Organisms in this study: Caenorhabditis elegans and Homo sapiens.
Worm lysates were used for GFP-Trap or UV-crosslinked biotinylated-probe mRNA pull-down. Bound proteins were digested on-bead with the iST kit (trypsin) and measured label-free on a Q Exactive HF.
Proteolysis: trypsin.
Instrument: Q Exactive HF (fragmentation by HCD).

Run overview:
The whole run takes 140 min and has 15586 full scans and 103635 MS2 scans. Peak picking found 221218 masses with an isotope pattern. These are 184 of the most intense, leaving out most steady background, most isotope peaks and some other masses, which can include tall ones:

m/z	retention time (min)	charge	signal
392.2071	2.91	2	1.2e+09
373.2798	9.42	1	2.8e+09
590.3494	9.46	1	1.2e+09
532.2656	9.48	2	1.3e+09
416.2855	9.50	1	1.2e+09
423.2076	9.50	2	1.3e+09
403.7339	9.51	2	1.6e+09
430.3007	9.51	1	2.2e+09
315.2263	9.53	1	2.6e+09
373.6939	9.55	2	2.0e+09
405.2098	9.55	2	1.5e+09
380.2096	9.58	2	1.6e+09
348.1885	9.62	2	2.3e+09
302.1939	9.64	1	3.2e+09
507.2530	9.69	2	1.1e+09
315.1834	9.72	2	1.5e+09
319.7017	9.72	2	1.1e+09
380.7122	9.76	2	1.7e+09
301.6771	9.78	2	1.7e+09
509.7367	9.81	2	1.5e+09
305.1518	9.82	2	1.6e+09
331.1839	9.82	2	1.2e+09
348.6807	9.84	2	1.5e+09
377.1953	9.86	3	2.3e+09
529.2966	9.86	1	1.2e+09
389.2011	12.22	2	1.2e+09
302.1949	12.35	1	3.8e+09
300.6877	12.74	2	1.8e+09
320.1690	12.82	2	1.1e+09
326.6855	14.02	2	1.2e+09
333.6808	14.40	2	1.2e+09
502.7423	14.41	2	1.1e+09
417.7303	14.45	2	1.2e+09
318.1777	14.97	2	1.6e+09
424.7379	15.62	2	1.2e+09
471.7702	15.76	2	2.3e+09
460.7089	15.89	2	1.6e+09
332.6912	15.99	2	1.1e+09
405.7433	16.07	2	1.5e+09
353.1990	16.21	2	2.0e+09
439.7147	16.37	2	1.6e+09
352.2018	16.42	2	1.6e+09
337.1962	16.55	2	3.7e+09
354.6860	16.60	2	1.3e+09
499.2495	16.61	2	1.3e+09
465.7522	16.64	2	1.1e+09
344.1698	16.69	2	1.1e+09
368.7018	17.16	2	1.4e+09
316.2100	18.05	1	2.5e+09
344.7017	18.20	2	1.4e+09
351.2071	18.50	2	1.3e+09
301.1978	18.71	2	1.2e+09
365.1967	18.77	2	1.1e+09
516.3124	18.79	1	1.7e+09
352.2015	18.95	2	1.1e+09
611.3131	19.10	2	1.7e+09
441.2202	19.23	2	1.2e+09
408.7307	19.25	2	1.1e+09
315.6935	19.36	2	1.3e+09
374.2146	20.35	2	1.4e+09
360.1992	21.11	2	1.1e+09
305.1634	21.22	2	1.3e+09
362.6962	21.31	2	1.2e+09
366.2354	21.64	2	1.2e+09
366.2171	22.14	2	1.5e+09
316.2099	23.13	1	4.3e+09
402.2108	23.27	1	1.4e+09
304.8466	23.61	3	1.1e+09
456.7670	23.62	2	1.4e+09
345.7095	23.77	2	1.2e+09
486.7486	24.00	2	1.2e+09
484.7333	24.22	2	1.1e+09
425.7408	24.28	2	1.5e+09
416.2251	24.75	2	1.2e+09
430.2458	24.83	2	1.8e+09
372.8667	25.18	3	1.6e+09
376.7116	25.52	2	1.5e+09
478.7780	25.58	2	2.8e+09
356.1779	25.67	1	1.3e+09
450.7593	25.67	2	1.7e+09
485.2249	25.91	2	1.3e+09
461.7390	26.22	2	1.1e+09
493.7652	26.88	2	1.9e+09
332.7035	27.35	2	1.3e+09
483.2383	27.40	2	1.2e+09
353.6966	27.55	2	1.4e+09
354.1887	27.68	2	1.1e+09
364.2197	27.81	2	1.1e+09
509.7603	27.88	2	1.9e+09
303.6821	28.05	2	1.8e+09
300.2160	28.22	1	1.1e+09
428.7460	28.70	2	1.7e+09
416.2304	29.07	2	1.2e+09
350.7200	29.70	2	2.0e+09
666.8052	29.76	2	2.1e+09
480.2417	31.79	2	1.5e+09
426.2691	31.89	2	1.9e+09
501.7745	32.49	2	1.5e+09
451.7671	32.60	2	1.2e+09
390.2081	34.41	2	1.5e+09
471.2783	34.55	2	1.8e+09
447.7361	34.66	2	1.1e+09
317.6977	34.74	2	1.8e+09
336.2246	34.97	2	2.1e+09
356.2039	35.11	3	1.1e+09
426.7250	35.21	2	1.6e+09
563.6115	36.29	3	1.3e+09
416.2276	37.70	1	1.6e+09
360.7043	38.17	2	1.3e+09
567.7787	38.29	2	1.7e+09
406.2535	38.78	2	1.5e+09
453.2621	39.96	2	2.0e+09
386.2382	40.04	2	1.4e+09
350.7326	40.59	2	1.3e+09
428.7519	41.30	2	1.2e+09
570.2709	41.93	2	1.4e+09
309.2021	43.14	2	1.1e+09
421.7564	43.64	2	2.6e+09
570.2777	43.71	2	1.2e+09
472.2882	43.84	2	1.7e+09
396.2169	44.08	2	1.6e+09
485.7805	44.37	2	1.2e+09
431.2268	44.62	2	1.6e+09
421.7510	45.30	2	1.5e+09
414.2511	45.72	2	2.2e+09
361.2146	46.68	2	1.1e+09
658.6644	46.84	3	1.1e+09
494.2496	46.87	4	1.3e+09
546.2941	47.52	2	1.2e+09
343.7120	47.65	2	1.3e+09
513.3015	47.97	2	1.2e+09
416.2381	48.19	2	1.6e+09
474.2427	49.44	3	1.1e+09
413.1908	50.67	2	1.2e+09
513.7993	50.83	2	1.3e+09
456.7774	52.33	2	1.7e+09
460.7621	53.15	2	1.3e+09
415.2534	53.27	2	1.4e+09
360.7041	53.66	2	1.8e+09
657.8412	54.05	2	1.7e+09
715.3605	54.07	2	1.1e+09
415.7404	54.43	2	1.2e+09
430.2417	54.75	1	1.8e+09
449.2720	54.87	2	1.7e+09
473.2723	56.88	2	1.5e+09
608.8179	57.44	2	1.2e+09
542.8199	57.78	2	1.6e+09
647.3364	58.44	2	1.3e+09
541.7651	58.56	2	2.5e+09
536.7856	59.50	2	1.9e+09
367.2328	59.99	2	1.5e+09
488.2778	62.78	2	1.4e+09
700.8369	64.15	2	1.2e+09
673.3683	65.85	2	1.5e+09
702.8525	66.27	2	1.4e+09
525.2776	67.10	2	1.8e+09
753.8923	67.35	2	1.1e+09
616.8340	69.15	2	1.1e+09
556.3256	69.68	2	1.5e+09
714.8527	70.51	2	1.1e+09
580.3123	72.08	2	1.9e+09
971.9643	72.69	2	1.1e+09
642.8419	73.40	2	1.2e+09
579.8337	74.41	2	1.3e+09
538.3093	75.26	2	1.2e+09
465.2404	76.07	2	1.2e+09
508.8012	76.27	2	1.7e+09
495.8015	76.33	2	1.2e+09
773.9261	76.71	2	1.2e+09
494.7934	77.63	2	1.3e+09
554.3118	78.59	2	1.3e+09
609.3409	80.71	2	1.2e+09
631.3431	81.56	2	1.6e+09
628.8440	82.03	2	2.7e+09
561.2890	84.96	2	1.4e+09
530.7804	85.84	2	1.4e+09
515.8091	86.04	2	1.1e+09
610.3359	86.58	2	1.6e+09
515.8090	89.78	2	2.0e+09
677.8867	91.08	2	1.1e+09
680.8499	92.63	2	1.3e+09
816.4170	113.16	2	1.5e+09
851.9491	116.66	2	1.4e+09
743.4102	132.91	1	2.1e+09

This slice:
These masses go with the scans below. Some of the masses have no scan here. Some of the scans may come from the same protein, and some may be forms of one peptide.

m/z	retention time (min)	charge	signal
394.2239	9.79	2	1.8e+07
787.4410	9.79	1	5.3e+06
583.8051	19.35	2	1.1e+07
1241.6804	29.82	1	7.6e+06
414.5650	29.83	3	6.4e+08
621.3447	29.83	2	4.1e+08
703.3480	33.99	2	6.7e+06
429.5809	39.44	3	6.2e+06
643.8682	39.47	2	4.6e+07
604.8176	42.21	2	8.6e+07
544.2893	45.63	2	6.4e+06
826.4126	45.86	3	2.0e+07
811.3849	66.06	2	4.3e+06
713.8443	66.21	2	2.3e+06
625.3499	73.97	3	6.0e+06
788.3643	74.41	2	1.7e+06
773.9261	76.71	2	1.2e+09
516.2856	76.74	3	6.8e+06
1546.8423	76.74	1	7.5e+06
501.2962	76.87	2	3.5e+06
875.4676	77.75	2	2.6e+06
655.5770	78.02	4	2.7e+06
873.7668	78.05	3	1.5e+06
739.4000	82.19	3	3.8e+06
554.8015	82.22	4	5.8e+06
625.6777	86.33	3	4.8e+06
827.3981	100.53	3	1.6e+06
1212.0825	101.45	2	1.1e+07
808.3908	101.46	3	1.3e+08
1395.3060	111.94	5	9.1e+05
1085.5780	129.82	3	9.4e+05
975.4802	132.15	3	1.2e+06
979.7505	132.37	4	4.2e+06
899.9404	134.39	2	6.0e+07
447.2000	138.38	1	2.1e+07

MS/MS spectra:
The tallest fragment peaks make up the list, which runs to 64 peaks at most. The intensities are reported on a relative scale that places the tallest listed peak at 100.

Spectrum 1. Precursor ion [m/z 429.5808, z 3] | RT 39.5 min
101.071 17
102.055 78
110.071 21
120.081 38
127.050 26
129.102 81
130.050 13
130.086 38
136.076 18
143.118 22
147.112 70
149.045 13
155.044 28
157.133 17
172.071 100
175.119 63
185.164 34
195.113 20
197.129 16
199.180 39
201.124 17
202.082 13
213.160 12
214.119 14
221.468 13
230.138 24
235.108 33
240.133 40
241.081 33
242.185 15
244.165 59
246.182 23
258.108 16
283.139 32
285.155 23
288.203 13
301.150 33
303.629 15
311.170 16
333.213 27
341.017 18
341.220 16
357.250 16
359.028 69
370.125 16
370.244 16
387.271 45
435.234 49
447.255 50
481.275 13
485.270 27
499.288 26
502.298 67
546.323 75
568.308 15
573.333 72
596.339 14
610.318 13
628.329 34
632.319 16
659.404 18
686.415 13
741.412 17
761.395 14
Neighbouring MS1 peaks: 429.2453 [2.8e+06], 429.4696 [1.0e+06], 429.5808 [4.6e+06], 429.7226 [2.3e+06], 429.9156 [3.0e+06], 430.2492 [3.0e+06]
Call: KLQEEIVNSVK (confident, 99%)
From: Iron-sulfur clusters transporter ABCB7, mitochondrial (ABCB7, O75027, Homo sapiens)
Assigned peaks: 147.112 y(1) | 246.182 y(2) | 333.213 y(3) | 447.255 y(4) | 546.323 y(5) | 659.404 y(6) | 242.185 b(2) | 370.244 b(3) | 499.288 b(4) | 628.329 b(5) | 741.412 b(6) | 129.102 y(1)-H2O | 130.086 y(1)-NH3 | 481.275 b(4)-H2O | 610.318 b(5)-H2O | 283.139 int(VNS-H2O) | 301.150 int(VNS) | 101.071 Q immonium | 102.055 E immonium

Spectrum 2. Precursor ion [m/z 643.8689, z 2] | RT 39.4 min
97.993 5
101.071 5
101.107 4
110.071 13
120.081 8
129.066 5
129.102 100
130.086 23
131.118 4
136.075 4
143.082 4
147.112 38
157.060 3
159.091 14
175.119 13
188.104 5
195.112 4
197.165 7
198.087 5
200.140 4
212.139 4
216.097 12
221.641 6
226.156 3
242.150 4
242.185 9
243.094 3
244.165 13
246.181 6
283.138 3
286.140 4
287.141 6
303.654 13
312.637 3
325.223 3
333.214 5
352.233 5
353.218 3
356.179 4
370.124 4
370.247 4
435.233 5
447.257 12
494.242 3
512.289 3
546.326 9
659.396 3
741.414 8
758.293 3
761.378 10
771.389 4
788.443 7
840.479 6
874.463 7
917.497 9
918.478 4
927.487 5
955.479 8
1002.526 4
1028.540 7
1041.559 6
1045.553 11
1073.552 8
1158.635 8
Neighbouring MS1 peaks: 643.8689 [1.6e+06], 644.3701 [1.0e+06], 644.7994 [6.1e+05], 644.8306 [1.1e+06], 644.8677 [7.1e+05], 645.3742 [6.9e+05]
The same neutral mass as scan 1, at another charge and at about the same time. Shared peaks include scan 1's b(2), b(3), b(6), y(1), y(2), y(3), y(4) and y(5).
Call: KLQEEIVNSVK (confident, 99%)
From: Iron-sulfur clusters transporter ABCB7, mitochondrial (ABCB7, O75027, Homo sapiens)
Assigned peaks: 147.112 y(1) | 246.181 y(2) | 333.214 y(3) | 447.257 y(4) | 546.326 y(5) | 788.443 y(7) | 917.497 y(8) | 1045.553 y(9) | 1158.635 y(10) | 242.185 b(2) | 370.247 b(3) | 741.414 b(6) | 840.479 b(7) | 1041.559 b(9) | 129.102 y(1)-H2O | 130.086 y(1)-NH3 | 1028.540 y(9)-NH3 | 352.233 b(3)-H2O | 353.218 b(3)-NH3 | 101.107 a(1) | 101.071 Q immonium

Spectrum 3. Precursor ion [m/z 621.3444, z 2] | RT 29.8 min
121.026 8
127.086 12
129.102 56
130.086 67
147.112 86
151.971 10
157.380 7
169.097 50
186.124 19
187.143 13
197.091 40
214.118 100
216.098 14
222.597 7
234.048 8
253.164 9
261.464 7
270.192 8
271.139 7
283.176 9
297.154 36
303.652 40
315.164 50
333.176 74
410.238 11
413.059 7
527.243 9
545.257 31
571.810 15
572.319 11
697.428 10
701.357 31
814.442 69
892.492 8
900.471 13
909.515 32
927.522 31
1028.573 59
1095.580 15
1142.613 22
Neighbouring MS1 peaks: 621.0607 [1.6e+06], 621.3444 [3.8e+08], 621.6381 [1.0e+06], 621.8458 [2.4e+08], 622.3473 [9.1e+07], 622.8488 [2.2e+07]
Call: VNTLIRPDGEK (confident, 99%)
From: Large ribosomal subunit protein uL23 (RPL23A, P62750, Homo sapiens)
Assigned peaks: 147.112 y(1) | 333.176 y(3) | 545.257 y(5) | 701.357 y(6) | 814.442 y(7) | 927.522 y(8) | 1028.573 y(9) | 1142.613 y(10) | 571.810 y(10)++ | 214.118 b(2) | 315.164 b(3) | 697.428 b(6) | 909.515 b(8) | 1095.580 b(10) | 129.102 y(1)-H2O | 130.086 y(1)-NH3 | 527.243 y(5)-H2O | 197.091 b(2)-NH3 | 297.154 b(3)-H2O | 410.238 b(4)-H2O | 892.492 b(8)-NH3 | 186.124 a(2) | 216.098 int(NT) | 270.192 int(IR)

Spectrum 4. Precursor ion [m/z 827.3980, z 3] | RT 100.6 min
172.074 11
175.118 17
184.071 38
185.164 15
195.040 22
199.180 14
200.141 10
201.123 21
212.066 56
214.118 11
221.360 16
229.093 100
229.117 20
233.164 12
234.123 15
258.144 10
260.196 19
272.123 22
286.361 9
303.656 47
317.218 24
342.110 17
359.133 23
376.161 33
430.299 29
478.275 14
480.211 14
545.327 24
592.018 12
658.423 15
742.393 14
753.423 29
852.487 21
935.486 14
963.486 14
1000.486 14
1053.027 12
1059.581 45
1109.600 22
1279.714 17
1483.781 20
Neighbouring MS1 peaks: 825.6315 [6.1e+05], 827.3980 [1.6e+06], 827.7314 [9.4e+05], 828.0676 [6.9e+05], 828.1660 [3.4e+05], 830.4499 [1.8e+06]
Call: NNFSDTGNFGFGIQEH(cam)IDLGIK (leaning, 75%)
From: Large ribosomal subunit protein uL5 (RPL11, P62913, Homo sapiens), if the peptide is right
Assigned peaks: 260.196 y(2) | 317.218 y(3) | 430.299 y(4) | 545.327 y(5) | 658.423 y(6) | 852.487 y(7) | 1109.600 y(9) | 1279.714 y(11) | 1483.781 y(13) | 742.393 y(13)++ | 1053.027 y(19)++ | 229.093 b(2) | 376.161 b(3) | 1000.486 y(18)-H2O++ | 212.066 b(2)-NH3 | 359.133 b(3)-NH3 | 172.074 int(GN) | 201.123 int(ID-CO) | 229.117 int(ID)

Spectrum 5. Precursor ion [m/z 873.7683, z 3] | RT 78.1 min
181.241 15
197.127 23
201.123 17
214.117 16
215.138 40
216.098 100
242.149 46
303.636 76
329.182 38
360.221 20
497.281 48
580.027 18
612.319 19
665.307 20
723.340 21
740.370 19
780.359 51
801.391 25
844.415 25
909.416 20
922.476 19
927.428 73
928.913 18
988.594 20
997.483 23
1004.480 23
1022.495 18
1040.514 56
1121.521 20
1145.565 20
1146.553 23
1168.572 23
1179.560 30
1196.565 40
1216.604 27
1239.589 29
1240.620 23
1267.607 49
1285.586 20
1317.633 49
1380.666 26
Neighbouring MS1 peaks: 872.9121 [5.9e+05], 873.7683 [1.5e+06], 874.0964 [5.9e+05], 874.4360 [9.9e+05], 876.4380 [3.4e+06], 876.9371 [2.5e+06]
Call: ALGDHSQAFLQAIADNNIQDHNVK (confident, 99%)
From: E3 ubiquitin-protein ligase HERC2 (HERC2, O95714, Homo sapiens) (or a close relative)
Assigned peaks: 360.221 y(3) | 497.281 y(4) | 612.319 y(5) | 740.370 y(6) | 1196.565 y(10) | 1267.607 y(11) | 1380.666 y(12) | 242.149 b(3) | 780.359 b(8) | 927.428 b(9) | 1040.514 b(10) | 1168.572 b(11) | 1239.589 b(12) | 1004.480 b(19)++ | 723.340 y(6)-NH3 | 1179.560 y(10)-NH3 | 909.416 b(9)-H2O | 1022.495 b(10)-H2O | 1121.521 b(21)-H2O++ | 214.117 int(NV) | 216.098 int(SQ)

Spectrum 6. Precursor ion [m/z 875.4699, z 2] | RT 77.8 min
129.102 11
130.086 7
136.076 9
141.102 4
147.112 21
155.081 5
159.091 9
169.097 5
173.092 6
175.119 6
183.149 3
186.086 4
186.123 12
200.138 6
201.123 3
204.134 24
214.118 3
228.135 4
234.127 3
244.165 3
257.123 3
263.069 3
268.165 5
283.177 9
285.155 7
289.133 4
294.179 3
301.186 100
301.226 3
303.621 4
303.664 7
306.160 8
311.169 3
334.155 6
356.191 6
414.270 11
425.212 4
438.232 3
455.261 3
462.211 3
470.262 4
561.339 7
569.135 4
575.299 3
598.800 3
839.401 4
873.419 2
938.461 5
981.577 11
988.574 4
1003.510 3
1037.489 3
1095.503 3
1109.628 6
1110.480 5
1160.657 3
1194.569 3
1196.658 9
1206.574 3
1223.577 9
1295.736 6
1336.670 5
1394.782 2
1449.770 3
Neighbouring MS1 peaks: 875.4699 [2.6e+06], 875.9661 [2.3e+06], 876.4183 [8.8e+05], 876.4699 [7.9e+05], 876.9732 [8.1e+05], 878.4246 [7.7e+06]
Call: WFQQK(cam)YDGIILPGK (leaning, 70%)
From: Large ribosomal subunit protein uL5 (RPL11, P62913, Homo sapiens), if the peptide is right
Assigned peaks: 147.112 y(1) | 204.134 y(2) | 301.186 y(3) | 414.270 y(4) | 1160.657 y(10) | 334.155 b(2) | 462.211 b(3) | 938.461 b(6) | 1110.480 b(8) | 1223.577 b(9) | 1336.670 b(10) | 1449.770 b(11) | 129.102 y(1)-H2O | 130.086 y(1)-NH3 | 186.123 y(2)-H2O | 283.177 y(3)-H2O | 1206.574 b(9)-NH3 | 306.160 a(2) | 155.081 int(PG) | 257.123 int(QQ) | 268.165 int(LPG) | 136.076 Y immonium | 159.091 W immonium

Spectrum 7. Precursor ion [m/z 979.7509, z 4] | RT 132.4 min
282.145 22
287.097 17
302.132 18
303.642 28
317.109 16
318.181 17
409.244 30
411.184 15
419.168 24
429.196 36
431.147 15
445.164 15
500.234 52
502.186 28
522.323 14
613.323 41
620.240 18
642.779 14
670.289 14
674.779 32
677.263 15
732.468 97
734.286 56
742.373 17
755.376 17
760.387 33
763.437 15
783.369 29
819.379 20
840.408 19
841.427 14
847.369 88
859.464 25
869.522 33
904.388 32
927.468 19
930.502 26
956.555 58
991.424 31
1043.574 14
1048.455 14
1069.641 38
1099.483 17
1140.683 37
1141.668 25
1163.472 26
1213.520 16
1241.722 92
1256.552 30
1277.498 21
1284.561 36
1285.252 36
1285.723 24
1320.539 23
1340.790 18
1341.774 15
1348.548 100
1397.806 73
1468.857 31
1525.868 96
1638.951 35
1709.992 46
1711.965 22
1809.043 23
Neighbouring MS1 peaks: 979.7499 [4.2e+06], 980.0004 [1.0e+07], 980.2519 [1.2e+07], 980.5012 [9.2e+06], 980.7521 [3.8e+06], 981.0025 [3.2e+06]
Call: RM(ox)DGGSGGLGSGDNAPTTEALFVALGAGVTALSHPLLYVK (confident, 99%)
From: Mitochondrial carrier homolog 1 (MTCH1, Q9NZJ7, Homo sapiens)
Assigned peaks: 409.244 y(3) | 522.323 y(4) | 732.468 y(6) | 869.522 y(7) | 956.555 y(8) | 1069.641 y(9) | 1140.683 y(10) | 1241.722 y(11) | 1340.790 y(12) | 1397.806 y(13) | 1468.857 y(14) | 1525.868 y(15) | 763.437 y(15)++ | 1638.951 y(16) | 1709.992 y(17) | 1809.043 y(18) | 419.168 b(3) | 620.240 b(6) | 677.263 b(7) | 734.286 b(8) | 847.369 b(9) | 904.388 b(10) | 991.424 b(11) | 1048.455 b(12) | 1163.472 b(13) | 1277.498 b(14) | 1348.548 b(15) | 674.779 b(15)++ | 670.289 b(8)-CH4SO | 783.369 b(9)-CH4SO | 1213.520 b(14)-CH4SO | 819.379 a(9) | 287.097 int(GDN) | 302.132 int(TEA) | 317.109 int(DGGS) | 318.181 int(FVA) | 429.196 int(PTTE) | 500.234 int(PTTEA)

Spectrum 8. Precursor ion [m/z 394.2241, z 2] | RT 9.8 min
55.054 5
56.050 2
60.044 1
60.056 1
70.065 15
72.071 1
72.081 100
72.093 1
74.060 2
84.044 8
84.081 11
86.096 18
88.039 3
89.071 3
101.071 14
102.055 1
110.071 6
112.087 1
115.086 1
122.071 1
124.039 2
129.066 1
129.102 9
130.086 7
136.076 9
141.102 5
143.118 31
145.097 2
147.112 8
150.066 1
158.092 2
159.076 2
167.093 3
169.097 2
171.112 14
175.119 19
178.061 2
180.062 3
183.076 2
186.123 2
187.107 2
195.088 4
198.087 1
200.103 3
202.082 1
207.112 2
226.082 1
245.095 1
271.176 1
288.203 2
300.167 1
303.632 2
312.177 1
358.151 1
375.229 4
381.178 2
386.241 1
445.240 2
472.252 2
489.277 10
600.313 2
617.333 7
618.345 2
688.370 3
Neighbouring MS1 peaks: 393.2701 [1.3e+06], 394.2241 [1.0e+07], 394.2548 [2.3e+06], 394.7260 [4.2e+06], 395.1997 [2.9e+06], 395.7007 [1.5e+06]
Call: VAQNSIR (confident, 99%)
From: Iron-sulfur clusters transporter ABCB7, mitochondrial (ABCB7, O75027, Homo sapiens)
Assigned peaks: 175.119 y(1) | 288.203 y(2) | 489.277 y(4) | 617.333 y(5) | 688.370 y(6) | 171.112 b(2) | 158.092 y(1)-NH3 | 472.252 y(4)-NH3 | 600.313 y(5)-NH3 | 300.167 y(5)-H2O++ | 143.118 a(2) | 271.176 a(3) | 200.103 int(AQ) | 202.082 int(NS) | 60.044 S immonium | 72.081 V immonium | 84.044 Q-NH3 immonium | 86.096 L/I immonium | 101.071 Q immonium | 112.087 R-NH3 immonium

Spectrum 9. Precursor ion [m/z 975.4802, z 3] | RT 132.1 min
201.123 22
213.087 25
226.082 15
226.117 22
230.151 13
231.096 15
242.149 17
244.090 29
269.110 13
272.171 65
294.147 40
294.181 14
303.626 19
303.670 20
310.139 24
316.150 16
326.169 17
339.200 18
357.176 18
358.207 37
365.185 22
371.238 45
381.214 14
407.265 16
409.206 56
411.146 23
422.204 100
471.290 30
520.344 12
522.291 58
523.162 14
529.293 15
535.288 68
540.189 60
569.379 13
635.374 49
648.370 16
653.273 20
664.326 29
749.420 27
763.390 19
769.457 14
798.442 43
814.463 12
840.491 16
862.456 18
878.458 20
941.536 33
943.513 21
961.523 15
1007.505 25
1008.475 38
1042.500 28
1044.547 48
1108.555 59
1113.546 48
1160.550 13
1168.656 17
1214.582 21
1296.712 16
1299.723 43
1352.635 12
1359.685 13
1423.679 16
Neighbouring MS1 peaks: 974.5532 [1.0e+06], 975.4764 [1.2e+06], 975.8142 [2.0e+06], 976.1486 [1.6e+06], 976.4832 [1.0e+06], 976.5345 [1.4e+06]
Call: DPPVILYDEATSSLDSITEETILGAM(ox)K (confident, 99%)
From: Iron-sulfur clusters transporter ABCB7, mitochondrial (ABCB7, O75027, Homo sapiens)
Assigned peaks: 294.147 y(2) | 365.185 y(3) | 422.204 y(4) | 535.288 y(5) | 648.370 y(6) | 749.420 y(7) | 878.458 y(8) | 1007.505 y(9) | 1108.555 y(10) | 1423.679 y(13) | 213.087 b(2) | 310.139 b(3) | 409.206 b(4) | 522.291 b(5) | 635.374 b(6) | 798.442 b(7) | 1042.500 b(9) | 1113.546 b(10) | 1214.582 b(11) | 230.151 y(2)-CH4SO | 358.207 y(4)-CH4SO | 471.290 y(5)-CH4SO | 814.463 y(8)-CH4SO | 1044.547 y(10)-CH4SO | 381.214 a(4) | 201.123 int(SL) | 231.096 int(TE) | 242.149 int(LGA) | 294.181 int(PPV) | 316.150 int(SLD) | 407.265 int(PPVI) | 520.344 int(PPVIL)

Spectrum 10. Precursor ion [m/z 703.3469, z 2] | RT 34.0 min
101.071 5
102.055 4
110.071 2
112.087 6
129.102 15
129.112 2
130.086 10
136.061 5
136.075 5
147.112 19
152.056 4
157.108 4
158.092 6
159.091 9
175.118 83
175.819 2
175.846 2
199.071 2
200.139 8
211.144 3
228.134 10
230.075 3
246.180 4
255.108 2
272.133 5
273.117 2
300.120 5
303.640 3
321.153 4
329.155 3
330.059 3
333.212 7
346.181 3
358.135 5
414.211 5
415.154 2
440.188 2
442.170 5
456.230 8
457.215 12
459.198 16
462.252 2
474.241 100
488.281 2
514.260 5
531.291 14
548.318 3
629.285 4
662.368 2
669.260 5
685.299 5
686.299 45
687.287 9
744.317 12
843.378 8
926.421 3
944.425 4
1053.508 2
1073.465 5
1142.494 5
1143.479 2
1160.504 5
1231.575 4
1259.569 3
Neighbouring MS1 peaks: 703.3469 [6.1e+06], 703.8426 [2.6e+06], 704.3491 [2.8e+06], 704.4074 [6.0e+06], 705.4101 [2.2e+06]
Call: RELDDDVTESVK (fairly confident, 90%)
From: Sodium-dependent neutral amino acid transporter B(0)AT2 (SLC6A15, Q9H2J7, Homo sapiens)
Assigned peaks: 147.112 y(1) | 246.180 y(2) | 333.212 y(3) | 462.252 y(4) | 662.368 y(6) | 514.260 b(4) | 629.285 b(5) | 744.317 b(6) | 843.378 b(7) | 944.425 b(8) | 1073.465 b(9) | 1160.504 b(10) | 1259.569 b(11) | 129.102 y(1)-H2O | 130.086 y(1)-NH3 | 1231.575 y(11)-H2O | 926.421 b(8)-H2O | 1142.494 b(10)-H2O | 1143.479 b(10)-NH3 | 129.112 a(1) | 102.055 E immonium | 112.087 R-NH3 immonium

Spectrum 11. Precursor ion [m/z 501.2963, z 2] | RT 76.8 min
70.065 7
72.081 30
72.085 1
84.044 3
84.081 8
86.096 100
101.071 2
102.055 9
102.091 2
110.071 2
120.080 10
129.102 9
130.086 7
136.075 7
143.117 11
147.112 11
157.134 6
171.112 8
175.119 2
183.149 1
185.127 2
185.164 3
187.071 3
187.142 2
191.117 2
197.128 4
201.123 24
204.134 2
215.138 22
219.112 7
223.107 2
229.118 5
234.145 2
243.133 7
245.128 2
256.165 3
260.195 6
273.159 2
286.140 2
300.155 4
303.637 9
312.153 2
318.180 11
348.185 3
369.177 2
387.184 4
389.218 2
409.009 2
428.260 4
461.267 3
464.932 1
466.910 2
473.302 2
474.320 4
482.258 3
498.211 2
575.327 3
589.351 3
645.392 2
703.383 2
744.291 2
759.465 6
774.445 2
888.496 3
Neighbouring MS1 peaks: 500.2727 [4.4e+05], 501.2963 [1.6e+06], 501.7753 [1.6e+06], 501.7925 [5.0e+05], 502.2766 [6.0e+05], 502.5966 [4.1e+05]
Call: LEGIDTILK (confident, 99%)
From: E3 ubiquitin-protein ligase HERC2 (HERC2, O95714, Homo sapiens) (or a close relative)
Assigned peaks: 147.112 y(1) | 260.195 y(2) | 474.320 y(4) | 589.351 y(5) | 759.465 y(7) | 888.496 y(8) | 243.133 b(2) | 300.155 b(3) | 129.102 y(1)-H2O | 130.086 y(1)-NH3 | 215.138 a(2) | 143.117 int(GI-CO) | 171.112 int(GI) | 187.071 int(EG) | 201.123 int(ID-CO) | 229.118 int(ID) | 286.140 int(GID) | 387.184 int(GIDT) | 84.044 E-H2O immonium | 84.081 K-NH3 immonium | 86.096 L/I immonium | 102.055 E immonium

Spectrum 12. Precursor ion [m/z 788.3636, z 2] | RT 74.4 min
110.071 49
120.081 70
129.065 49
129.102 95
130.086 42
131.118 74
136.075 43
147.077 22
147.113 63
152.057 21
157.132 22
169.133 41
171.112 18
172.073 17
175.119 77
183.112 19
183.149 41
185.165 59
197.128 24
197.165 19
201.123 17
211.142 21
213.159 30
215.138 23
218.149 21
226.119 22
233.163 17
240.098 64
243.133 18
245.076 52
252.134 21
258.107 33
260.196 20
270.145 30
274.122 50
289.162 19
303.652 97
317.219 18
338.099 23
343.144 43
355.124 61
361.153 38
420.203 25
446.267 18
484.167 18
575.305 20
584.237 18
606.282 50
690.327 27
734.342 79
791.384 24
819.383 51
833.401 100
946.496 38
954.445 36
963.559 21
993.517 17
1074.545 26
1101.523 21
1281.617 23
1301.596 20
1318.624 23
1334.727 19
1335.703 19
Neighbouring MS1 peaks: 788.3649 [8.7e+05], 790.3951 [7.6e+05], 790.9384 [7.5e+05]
Call: EQDEQLVQWMNR (confident, 99%)
From: E3 ubiquitin-protein ligase HERC2 (HERC2, O95714, Homo sapiens)
Assigned peaks: 175.119 y(1) | 289.162 y(2) | 420.203 y(3) | 606.282 y(4) | 734.342 y(5) | 833.401 y(6) | 946.496 y(7) | 1074.545 y(8) | 1318.624 y(10) | 258.107 b(2) | 1301.596 y(10)-NH3 | 240.098 b(2)-H2O | 355.124 b(3)-H2O | 484.167 b(4)-H2O

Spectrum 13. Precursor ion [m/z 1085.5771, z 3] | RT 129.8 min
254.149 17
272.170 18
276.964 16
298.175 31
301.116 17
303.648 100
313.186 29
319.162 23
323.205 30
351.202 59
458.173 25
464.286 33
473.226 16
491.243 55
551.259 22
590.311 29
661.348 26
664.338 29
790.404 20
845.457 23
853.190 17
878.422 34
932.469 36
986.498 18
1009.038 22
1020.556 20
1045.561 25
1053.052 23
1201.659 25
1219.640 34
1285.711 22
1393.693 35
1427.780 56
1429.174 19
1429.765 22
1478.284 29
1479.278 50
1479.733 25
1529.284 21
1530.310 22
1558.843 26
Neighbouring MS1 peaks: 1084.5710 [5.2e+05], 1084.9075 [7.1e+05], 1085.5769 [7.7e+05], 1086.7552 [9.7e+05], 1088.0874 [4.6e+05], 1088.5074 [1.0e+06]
Call: VPTPC(cam)EALATLRPVQLIGGEQTLFAVTADGK at M+2 (tentative, 45%) / VPTPC(cam)EALATLRPVQ(deam)LIGGEQTLFAVTADGK at M+1 (doubtful, 15%)
From: E3 ubiquitin-protein ligase HERC2 (HERC2, O95714, Homo sapiens), if the peptide is right
Assigned peaks for the first candidate: 319.162 y(3) | 491.243 y(5) | 590.311 y(6) | 661.348 y(7) | 1393.693 y(14) | 1429.765 y(27)++ | 1478.284 y(28)++ | 298.175 b(3) | 473.226 y(5)-H2O | 790.404 y(8)-H2O | 458.173 int(PC(cam)EA)

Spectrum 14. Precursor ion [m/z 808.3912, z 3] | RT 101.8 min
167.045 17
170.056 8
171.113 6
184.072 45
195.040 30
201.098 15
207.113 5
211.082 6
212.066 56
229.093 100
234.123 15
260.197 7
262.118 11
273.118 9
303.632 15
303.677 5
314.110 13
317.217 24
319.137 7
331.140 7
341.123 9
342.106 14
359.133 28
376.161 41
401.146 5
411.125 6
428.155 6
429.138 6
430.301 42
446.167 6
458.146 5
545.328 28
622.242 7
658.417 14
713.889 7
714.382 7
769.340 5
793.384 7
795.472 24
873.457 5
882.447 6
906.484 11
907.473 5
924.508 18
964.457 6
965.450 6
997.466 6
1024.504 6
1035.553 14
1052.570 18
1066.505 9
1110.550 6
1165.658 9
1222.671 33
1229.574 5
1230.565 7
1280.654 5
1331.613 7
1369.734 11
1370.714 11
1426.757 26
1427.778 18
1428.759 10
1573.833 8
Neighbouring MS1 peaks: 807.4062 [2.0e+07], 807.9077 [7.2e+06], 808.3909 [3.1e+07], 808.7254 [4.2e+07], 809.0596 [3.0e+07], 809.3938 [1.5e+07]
Call: NNFSDTGNFGFGIQEHIDLGIK (confident, 99%)
From: Large ribosomal subunit protein uL5 (RPL11, P62913, Homo sapiens)
Assigned peaks: 260.197 y(2) | 317.217 y(3) | 430.301 y(4) | 545.328 y(5) | 658.417 y(6) | 795.472 y(7) | 924.508 y(8) | 1052.570 y(9) | 1165.658 y(10) | 1222.671 y(11) | 1369.734 y(12) | 1426.757 y(13) | 713.889 y(13)++ | 1573.833 y(14) | 1024.504 y(19)++ | 229.093 b(2) | 376.161 b(3) | 1035.553 y(9)-NH3 | 211.082 b(2)-H2O | 212.066 b(2)-NH3 | 359.133 b(3)-NH3 | 446.167 b(4)-NH3 | 201.098 a(2) | 171.113 int(GI) | 234.123 int(NF-CO) | 262.118 int(NF) | 273.118 int(TGN) | 319.137 int(GNF)

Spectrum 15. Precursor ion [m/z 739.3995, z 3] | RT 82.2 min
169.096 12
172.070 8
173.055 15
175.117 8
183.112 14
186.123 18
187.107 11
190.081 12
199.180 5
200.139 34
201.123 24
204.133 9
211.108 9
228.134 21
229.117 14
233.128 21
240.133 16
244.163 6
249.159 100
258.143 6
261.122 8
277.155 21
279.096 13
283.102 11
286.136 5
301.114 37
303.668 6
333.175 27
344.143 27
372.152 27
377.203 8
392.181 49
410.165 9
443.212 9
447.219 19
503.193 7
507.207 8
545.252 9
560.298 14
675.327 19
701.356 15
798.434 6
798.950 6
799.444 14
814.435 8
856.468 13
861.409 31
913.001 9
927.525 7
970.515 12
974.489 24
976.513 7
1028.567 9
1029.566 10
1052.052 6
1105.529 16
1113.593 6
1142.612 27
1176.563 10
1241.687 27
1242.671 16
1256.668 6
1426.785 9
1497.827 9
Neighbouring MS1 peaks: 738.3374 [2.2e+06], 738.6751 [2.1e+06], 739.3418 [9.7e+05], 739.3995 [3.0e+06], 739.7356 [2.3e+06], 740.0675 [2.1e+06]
Against scan 3, the neutral mass is about 974.50 Da heavier. Shared peaks include scan 3's y(3), y(5), y(6), y(7), y(8), y(9) and y(10).
Call: LYDIDVAK(cam)VNTLIRPDGEK (fairly confident, 90%)
From: Large ribosomal subunit protein uL23 (RPL23A, P62750, Homo sapiens)
Assigned peaks: 333.175 y(3) | 545.252 y(5) | 701.356 y(6) | 814.435 y(7) | 927.525 y(8) | 1028.567 y(9) | 1142.612 y(10) | 1241.687 y(11) | 1426.785 y(12) | 1497.827 y(13) | 798.950 y(14)++ | 856.468 y(15)++ | 913.001 y(16)++ | 970.515 y(17)++ | 1052.052 y(18)++ | 277.155 b(2) | 392.181 b(3) | 258.143 y(2)-H2O | 249.159 a(2) | 286.136 int(DVA) | 344.143 int(DID) | 443.212 int(DIDV) | 507.207 int(YDID) | 1029.566 y(9) M+1

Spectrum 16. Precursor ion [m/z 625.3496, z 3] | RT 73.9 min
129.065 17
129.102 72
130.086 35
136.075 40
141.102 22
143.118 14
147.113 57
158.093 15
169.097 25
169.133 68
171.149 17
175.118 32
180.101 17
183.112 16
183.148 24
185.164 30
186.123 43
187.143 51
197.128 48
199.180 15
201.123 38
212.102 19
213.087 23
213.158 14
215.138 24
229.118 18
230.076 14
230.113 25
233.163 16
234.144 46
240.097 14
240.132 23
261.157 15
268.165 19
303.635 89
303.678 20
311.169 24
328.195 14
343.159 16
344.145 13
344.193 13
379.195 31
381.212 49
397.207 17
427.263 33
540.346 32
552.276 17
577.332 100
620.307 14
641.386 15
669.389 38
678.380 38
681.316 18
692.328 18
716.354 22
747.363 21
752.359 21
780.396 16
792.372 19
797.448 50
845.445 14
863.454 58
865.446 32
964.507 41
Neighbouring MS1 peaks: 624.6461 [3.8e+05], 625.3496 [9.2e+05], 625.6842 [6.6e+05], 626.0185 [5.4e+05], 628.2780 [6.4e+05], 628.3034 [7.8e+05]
Call: AAK(cam)VLEQLTGQTPVFSK (leaning, 70%) / (cam)-AAKVLEQLTGQTPVFSK (doubtful, 20%)
From: Large ribosomal subunit protein uL5 (RPL11, P62913, Homo sapiens) (or a close relative)
Assigned peaks for the first candidate: 147.113 y(1) | 234.144 y(2) | 381.212 y(3) | 577.332 y(5) | 678.380 y(6) | 863.454 y(8) | 964.507 y(9) | 328.195 b(3) | 427.263 b(4) | 540.346 b(5) | 669.389 b(6) | 797.448 b(7) | 129.102 y(1)-H2O | 130.086 y(1)-NH3 | 845.445 y(8)-H2O | 311.169 b(3)-NH3 | 344.193 int(PVF)

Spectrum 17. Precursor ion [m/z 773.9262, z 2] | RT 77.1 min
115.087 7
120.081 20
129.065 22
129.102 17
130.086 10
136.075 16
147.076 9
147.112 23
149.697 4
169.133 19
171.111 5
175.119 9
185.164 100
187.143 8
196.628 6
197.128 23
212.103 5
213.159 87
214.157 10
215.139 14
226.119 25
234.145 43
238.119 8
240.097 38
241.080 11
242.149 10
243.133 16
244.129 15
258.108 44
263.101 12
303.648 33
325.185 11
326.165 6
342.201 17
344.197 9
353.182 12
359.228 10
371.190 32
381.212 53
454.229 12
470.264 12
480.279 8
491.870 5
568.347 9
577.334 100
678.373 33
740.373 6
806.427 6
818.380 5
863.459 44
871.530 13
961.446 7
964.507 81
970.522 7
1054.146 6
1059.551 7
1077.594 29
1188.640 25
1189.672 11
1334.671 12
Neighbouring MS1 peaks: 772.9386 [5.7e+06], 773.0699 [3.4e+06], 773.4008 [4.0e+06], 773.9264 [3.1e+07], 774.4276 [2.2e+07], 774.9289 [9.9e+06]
Call: VLEQLTGQTPVFSK (confident, 99%)
From: Large ribosomal subunit protein uL5 (RPL11, P62913, Homo sapiens) (or a close relative)
Assigned peaks: 147.112 y(1) | 234.145 y(2) | 381.212 y(3) | 480.279 y(4) | 577.334 y(5) | 678.373 y(6) | 806.427 y(7) | 863.459 y(8) | 964.507 y(9) | 1077.594 y(10) | 213.159 b(2) | 342.201 b(3) | 470.264 b(4) | 970.522 b(9) | 129.102 y(1)-H2O | 130.086 y(1)-NH3 | 185.164 a(2) | 169.133 int(PV-CO) | 187.143 int(LT-CO) | 197.128 int(PV) | 215.139 int(LT) | 240.097 int(EQ-H2O) | 242.149 int(QL) | 243.133 int(LE) | 258.108 int(EQ) | 344.197 int(PVF) | 353.182 int(LEQ-H2O) | 371.190 int(LEQ) | 120.081 F immonium

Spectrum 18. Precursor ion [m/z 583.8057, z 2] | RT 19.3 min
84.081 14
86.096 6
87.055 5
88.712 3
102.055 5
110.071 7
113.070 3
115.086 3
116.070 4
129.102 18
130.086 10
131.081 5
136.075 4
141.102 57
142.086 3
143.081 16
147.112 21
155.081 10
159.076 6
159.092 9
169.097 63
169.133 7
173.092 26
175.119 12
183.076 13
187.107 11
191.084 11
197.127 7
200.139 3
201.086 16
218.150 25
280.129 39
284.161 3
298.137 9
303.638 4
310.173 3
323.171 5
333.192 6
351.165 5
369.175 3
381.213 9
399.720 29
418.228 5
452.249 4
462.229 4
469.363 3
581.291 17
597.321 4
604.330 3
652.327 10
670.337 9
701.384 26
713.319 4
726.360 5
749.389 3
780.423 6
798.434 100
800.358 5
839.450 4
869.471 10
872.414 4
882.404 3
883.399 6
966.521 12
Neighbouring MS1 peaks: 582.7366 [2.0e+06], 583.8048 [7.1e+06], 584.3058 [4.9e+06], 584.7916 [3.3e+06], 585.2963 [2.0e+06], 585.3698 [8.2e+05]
Call: EAPAPPK(cm)AEAK (leaning, 75%)
From: Large ribosomal subunit protein uL23 (RPL23A, P62750, Homo sapiens), if the peptide is right
Assigned peaks: 147.112 y(1) | 218.150 y(2) | 418.228 y(4) | 604.330 y(5) | 701.384 y(6) | 798.434 y(7) | 399.720 y(7)++ | 869.471 y(8) | 966.521 y(9) | 201.086 b(2) | 298.137 b(3) | 369.175 b(4) | 749.389 b(7) | 129.102 y(1)-H2O | 130.086 y(1)-NH3 | 200.139 y(2)-H2O | 780.423 y(7)-H2O | 183.076 b(2)-H2O | 280.129 b(3)-H2O | 351.165 b(4)-H2O | 102.055 a(1) | 173.092 a(2) | 141.102 int(AP-CO) | 169.097 int(AP) | 284.161 int(PK(cm)) | 381.213 int(PPK(cm)) | 452.249 int(APPK(cm)) | 581.291 int(PPK(cm)AE) | 652.327 int(PPK(cm)AEA) | 84.081 K-NH3 immonium

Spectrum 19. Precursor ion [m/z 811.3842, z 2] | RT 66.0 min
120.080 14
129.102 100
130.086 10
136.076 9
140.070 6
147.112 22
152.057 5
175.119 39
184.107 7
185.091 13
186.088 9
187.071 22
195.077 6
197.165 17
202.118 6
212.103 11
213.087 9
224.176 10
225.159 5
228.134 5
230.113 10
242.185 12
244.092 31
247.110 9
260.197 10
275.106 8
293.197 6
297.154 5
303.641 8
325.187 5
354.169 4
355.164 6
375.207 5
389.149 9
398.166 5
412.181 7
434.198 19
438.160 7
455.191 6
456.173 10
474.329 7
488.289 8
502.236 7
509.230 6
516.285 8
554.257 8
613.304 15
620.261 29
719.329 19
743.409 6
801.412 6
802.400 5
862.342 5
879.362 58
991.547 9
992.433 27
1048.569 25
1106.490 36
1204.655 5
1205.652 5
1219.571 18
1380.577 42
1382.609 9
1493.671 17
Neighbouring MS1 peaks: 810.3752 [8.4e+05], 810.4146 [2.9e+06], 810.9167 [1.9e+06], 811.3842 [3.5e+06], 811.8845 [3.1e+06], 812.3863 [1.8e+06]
Call: unknown

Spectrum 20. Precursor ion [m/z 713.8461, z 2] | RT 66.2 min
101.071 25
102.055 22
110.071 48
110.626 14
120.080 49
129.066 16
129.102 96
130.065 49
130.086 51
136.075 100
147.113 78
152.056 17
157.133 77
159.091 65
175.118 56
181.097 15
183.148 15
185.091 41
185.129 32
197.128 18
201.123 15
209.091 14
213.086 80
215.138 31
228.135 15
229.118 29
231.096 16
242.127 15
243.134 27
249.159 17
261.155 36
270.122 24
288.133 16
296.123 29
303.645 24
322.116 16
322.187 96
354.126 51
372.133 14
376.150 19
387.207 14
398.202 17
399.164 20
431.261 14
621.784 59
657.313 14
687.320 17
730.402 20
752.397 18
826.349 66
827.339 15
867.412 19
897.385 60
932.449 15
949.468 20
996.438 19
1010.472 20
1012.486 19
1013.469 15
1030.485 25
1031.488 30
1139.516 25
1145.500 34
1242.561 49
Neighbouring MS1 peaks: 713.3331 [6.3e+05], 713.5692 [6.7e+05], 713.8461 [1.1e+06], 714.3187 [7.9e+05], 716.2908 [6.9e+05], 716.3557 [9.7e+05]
Call: LAPDYDALDVANK plus a sodium ion in place of a proton (+21.982 Da), site not determined (fairly confident, 90%)
From: Large ribosomal subunit protein uL23 (RPL23A, P62750, Homo sapiens)
Assigned peaks: 147.113 y(1) | 261.155 y(2) | 431.261 y(4) | 730.402 y(7) | 867.412 y(8) | 1030.485 y(9) | 1145.500 y(10) | 1242.561 y(11) | 621.784 y(11)++ | 657.313 y(12)++ | 185.129 b(2) | 996.438 b(9) | 129.102 y(1)-H2O | 130.086 y(1)-NH3 | 1012.486 y(9)-H2O | 1013.469 y(9)-NH3 | 157.133 a(2) | 376.150 int(PDY) | 136.075 Y immonium | 1031.488 y(9) M+1

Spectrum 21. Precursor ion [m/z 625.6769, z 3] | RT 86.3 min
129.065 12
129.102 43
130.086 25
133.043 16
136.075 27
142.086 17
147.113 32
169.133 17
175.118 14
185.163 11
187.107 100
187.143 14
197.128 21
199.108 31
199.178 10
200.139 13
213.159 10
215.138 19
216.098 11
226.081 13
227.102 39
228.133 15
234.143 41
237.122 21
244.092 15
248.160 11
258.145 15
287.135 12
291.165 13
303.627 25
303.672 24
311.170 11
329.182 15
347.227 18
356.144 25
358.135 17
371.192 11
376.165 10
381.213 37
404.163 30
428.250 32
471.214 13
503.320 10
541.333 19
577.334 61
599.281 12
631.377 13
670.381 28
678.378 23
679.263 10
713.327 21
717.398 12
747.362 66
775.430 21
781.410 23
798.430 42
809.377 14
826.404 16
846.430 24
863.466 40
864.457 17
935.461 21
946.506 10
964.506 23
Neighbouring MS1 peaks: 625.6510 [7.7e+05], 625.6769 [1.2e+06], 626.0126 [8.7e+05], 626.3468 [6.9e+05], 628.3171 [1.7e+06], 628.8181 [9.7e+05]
Against scan 17, the neutral mass is about 328.17 Da heavier. The peaks in common include scan 17's y(1), y(2), y(3), y(5), y(6), y(8) and y(9). Moved by the same mass: scan 17's b(2) to 541.333 (b(5) here), b(3) to 670.381 (b(6) here), b(4) to 798.430 (b(7) here).
Call: AAK(cm)VLEQLTGQTPVFSK (leaning, 70%)
From: Large ribosomal subunit protein uL5 (RPL11, P62913, Homo sapiens) (or a close relative), if the peptide is right
Assigned peaks: 147.113 y(1) | 234.143 y(2) | 381.213 y(3) | 577.334 y(5) | 678.378 y(6) | 863.466 y(8) | 964.506 y(9) | 329.182 b(3) | 428.250 b(4) | 541.333 b(5) | 670.381 b(6) | 798.430 b(7) | 129.102 y(1)-H2O | 130.086 y(1)-NH3 | 846.430 y(8)-NH3 | 946.506 y(9)-H2O | 311.170 b(3)-H2O | 781.410 b(7)-NH3 | 287.135 int(TGQ) | 371.192 int(LEQ)

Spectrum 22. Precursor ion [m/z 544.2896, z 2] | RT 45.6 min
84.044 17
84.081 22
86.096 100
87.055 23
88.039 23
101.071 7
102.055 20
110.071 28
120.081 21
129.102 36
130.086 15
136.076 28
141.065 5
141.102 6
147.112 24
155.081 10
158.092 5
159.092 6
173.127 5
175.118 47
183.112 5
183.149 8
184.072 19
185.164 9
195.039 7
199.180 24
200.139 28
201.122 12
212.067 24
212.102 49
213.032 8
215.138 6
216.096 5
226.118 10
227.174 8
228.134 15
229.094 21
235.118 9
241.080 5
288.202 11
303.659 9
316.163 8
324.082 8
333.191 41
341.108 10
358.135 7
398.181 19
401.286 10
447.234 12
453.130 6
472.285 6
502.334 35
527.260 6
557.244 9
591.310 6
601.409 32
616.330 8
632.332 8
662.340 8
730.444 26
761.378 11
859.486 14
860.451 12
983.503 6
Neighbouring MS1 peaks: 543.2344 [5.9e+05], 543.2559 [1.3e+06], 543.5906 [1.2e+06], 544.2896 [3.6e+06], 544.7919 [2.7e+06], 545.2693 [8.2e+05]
Call: NNEEVTLIR (confident, 99%)
From: E3 ubiquitin-protein ligase HERC2 (HERC2, O95714, Homo sapiens)
Assigned peaks: 175.118 y(1) | 288.202 y(2) | 401.286 y(3) | 502.334 y(4) | 730.444 y(6) | 859.486 y(7) | 229.094 b(2) | 358.135 b(3) | 158.092 y(1)-NH3 | 212.067 b(2)-NH3 | 341.108 b(3)-NH3 | 87.055 a(1) | 84.044 E-H2O immonium | 86.096 L/I immonium | 102.055 E immonium

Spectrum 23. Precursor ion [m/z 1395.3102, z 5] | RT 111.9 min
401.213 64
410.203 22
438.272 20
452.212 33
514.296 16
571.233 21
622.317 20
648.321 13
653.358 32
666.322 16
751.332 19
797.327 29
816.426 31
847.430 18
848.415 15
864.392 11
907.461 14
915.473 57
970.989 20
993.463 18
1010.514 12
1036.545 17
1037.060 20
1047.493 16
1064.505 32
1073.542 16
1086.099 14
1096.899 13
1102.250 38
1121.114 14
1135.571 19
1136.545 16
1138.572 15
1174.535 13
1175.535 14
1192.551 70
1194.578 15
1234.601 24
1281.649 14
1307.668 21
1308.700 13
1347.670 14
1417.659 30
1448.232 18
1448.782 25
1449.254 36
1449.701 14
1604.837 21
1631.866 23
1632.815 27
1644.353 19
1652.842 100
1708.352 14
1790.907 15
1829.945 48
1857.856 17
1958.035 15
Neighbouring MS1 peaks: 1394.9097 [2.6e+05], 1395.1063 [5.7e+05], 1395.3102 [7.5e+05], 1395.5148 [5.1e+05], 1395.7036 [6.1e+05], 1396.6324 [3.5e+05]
Call: unidentified

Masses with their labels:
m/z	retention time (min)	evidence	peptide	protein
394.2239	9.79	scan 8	VAQNSIR	ABCB7
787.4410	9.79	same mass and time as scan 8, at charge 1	VAQNSIR	ABCB7
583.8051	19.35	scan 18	EAPAPPK(cm)AEAK (uncertain)	RPL23A, if the peptide is right
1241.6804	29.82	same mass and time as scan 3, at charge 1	VNTLIRPDGEK	RPL23A
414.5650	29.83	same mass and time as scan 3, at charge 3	VNTLIRPDGEK	RPL23A
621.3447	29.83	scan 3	VNTLIRPDGEK	RPL23A
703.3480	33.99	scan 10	RELDDDVTESVK	SLC6A15
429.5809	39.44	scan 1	KLQEEIVNSVK	ABCB7
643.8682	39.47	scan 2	KLQEEIVNSVK	ABCB7
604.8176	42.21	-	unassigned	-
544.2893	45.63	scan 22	NNEEVTLIR	HERC2
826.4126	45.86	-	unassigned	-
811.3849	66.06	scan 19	unassigned	-
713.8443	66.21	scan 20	LAPDYDALDVANK with a sodium ion in place of a proton (+21.982 Da); the site is not settled	RPL23A
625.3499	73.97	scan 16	AAK(cam)VLEQLTGQTPVFSK (site uncertain)	RPL11 (or a close relative)
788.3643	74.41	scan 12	EQDEQLVQWMNR	HERC2
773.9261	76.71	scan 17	VLEQLTGQTPVFSK	RPL11 (or a close relative)
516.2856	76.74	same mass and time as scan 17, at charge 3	VLEQLTGQTPVFSK	RPL11 (or a close relative)
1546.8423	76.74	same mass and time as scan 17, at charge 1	VLEQLTGQTPVFSK	RPL11 (or a close relative)
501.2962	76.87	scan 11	LEGIDTILK	HERC2 (or a close relative)
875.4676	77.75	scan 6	WFQQK(cam)YDGIILPGK (uncertain)	RPL11, if the peptide is right
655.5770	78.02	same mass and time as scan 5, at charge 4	ALGDHSQAFLQAIADNNIQDHNVK	HERC2 (or a close relative)
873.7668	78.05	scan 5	ALGDHSQAFLQAIADNNIQDHNVK	HERC2 (or a close relative)
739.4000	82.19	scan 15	LYDIDVAK(cam)VNTLIRPDGEK	RPL23A
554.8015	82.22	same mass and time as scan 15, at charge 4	LYDIDVAK(cam)VNTLIRPDGEK	RPL23A
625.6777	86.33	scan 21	AAK(cm)VLEQLTGQTPVFSK (uncertain)	RPL11 (or a close relative), if the peptide is right
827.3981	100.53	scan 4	NNFSDTGNFGFGIQEH(cam)IDLGIK (uncertain)	RPL11, if the peptide is right
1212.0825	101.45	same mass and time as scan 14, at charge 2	NNFSDTGNFGFGIQEHIDLGIK	RPL11
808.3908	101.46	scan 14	NNFSDTGNFGFGIQEHIDLGIK	RPL11
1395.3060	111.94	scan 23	unassigned	-
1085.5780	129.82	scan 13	VPTPC(cam)EALATLRPVQLIGGEQTLFAVTADGK at M+2 (only a guess)	HERC2, if the peptide is right
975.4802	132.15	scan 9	DPPVILYDEATSSLDSITEETILGAM(ox)K	ABCB7
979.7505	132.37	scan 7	RM(ox)DGGSGGLGSGDNAPTTEALFVALGAGVTALSHPLLYVK	MTCH1
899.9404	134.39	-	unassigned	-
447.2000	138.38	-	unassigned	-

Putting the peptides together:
- Scans 1, 2, 8 and 9: 3 peptides of Iron-sulfur clusters transporter ABCB7, mitochondrial (ABCB7, O75027, Homo sapiens). These scans cover residues 217-223, 626-652 and 735-745 of its 752 residues.
- Scans 3, 15 and 20: 3 peptides of Large ribosomal subunit protein uL23 (RPL23A, P62750, Homo sapiens). These scans cover residues 116-134 and 140-152 of its 156 residues. Scan 18 may belong here too.
- Scans 5, 11, 12 and 22: 4 peptides of E3 ubiquitin-protein ligase HERC2 (HERC2, O95714, Homo sapiens). These scans cover residues 1203-1211, 1383-1406, 1669-1677 and 3928-3939 of its 4834 residues. 2 of the peptides could also come from a close relative. Scan 13 may belong here too.
- Scans 14, 16 and 17: 3 peptides of Large ribosomal subunit protein uL5 (RPL11, P62913, Homo sapiens). These scans cover residues 36-52 and 97-118 of its 178 residues. 2 of the peptides could also come from a close relative. Scans 4, 6 and 21 may belong here too.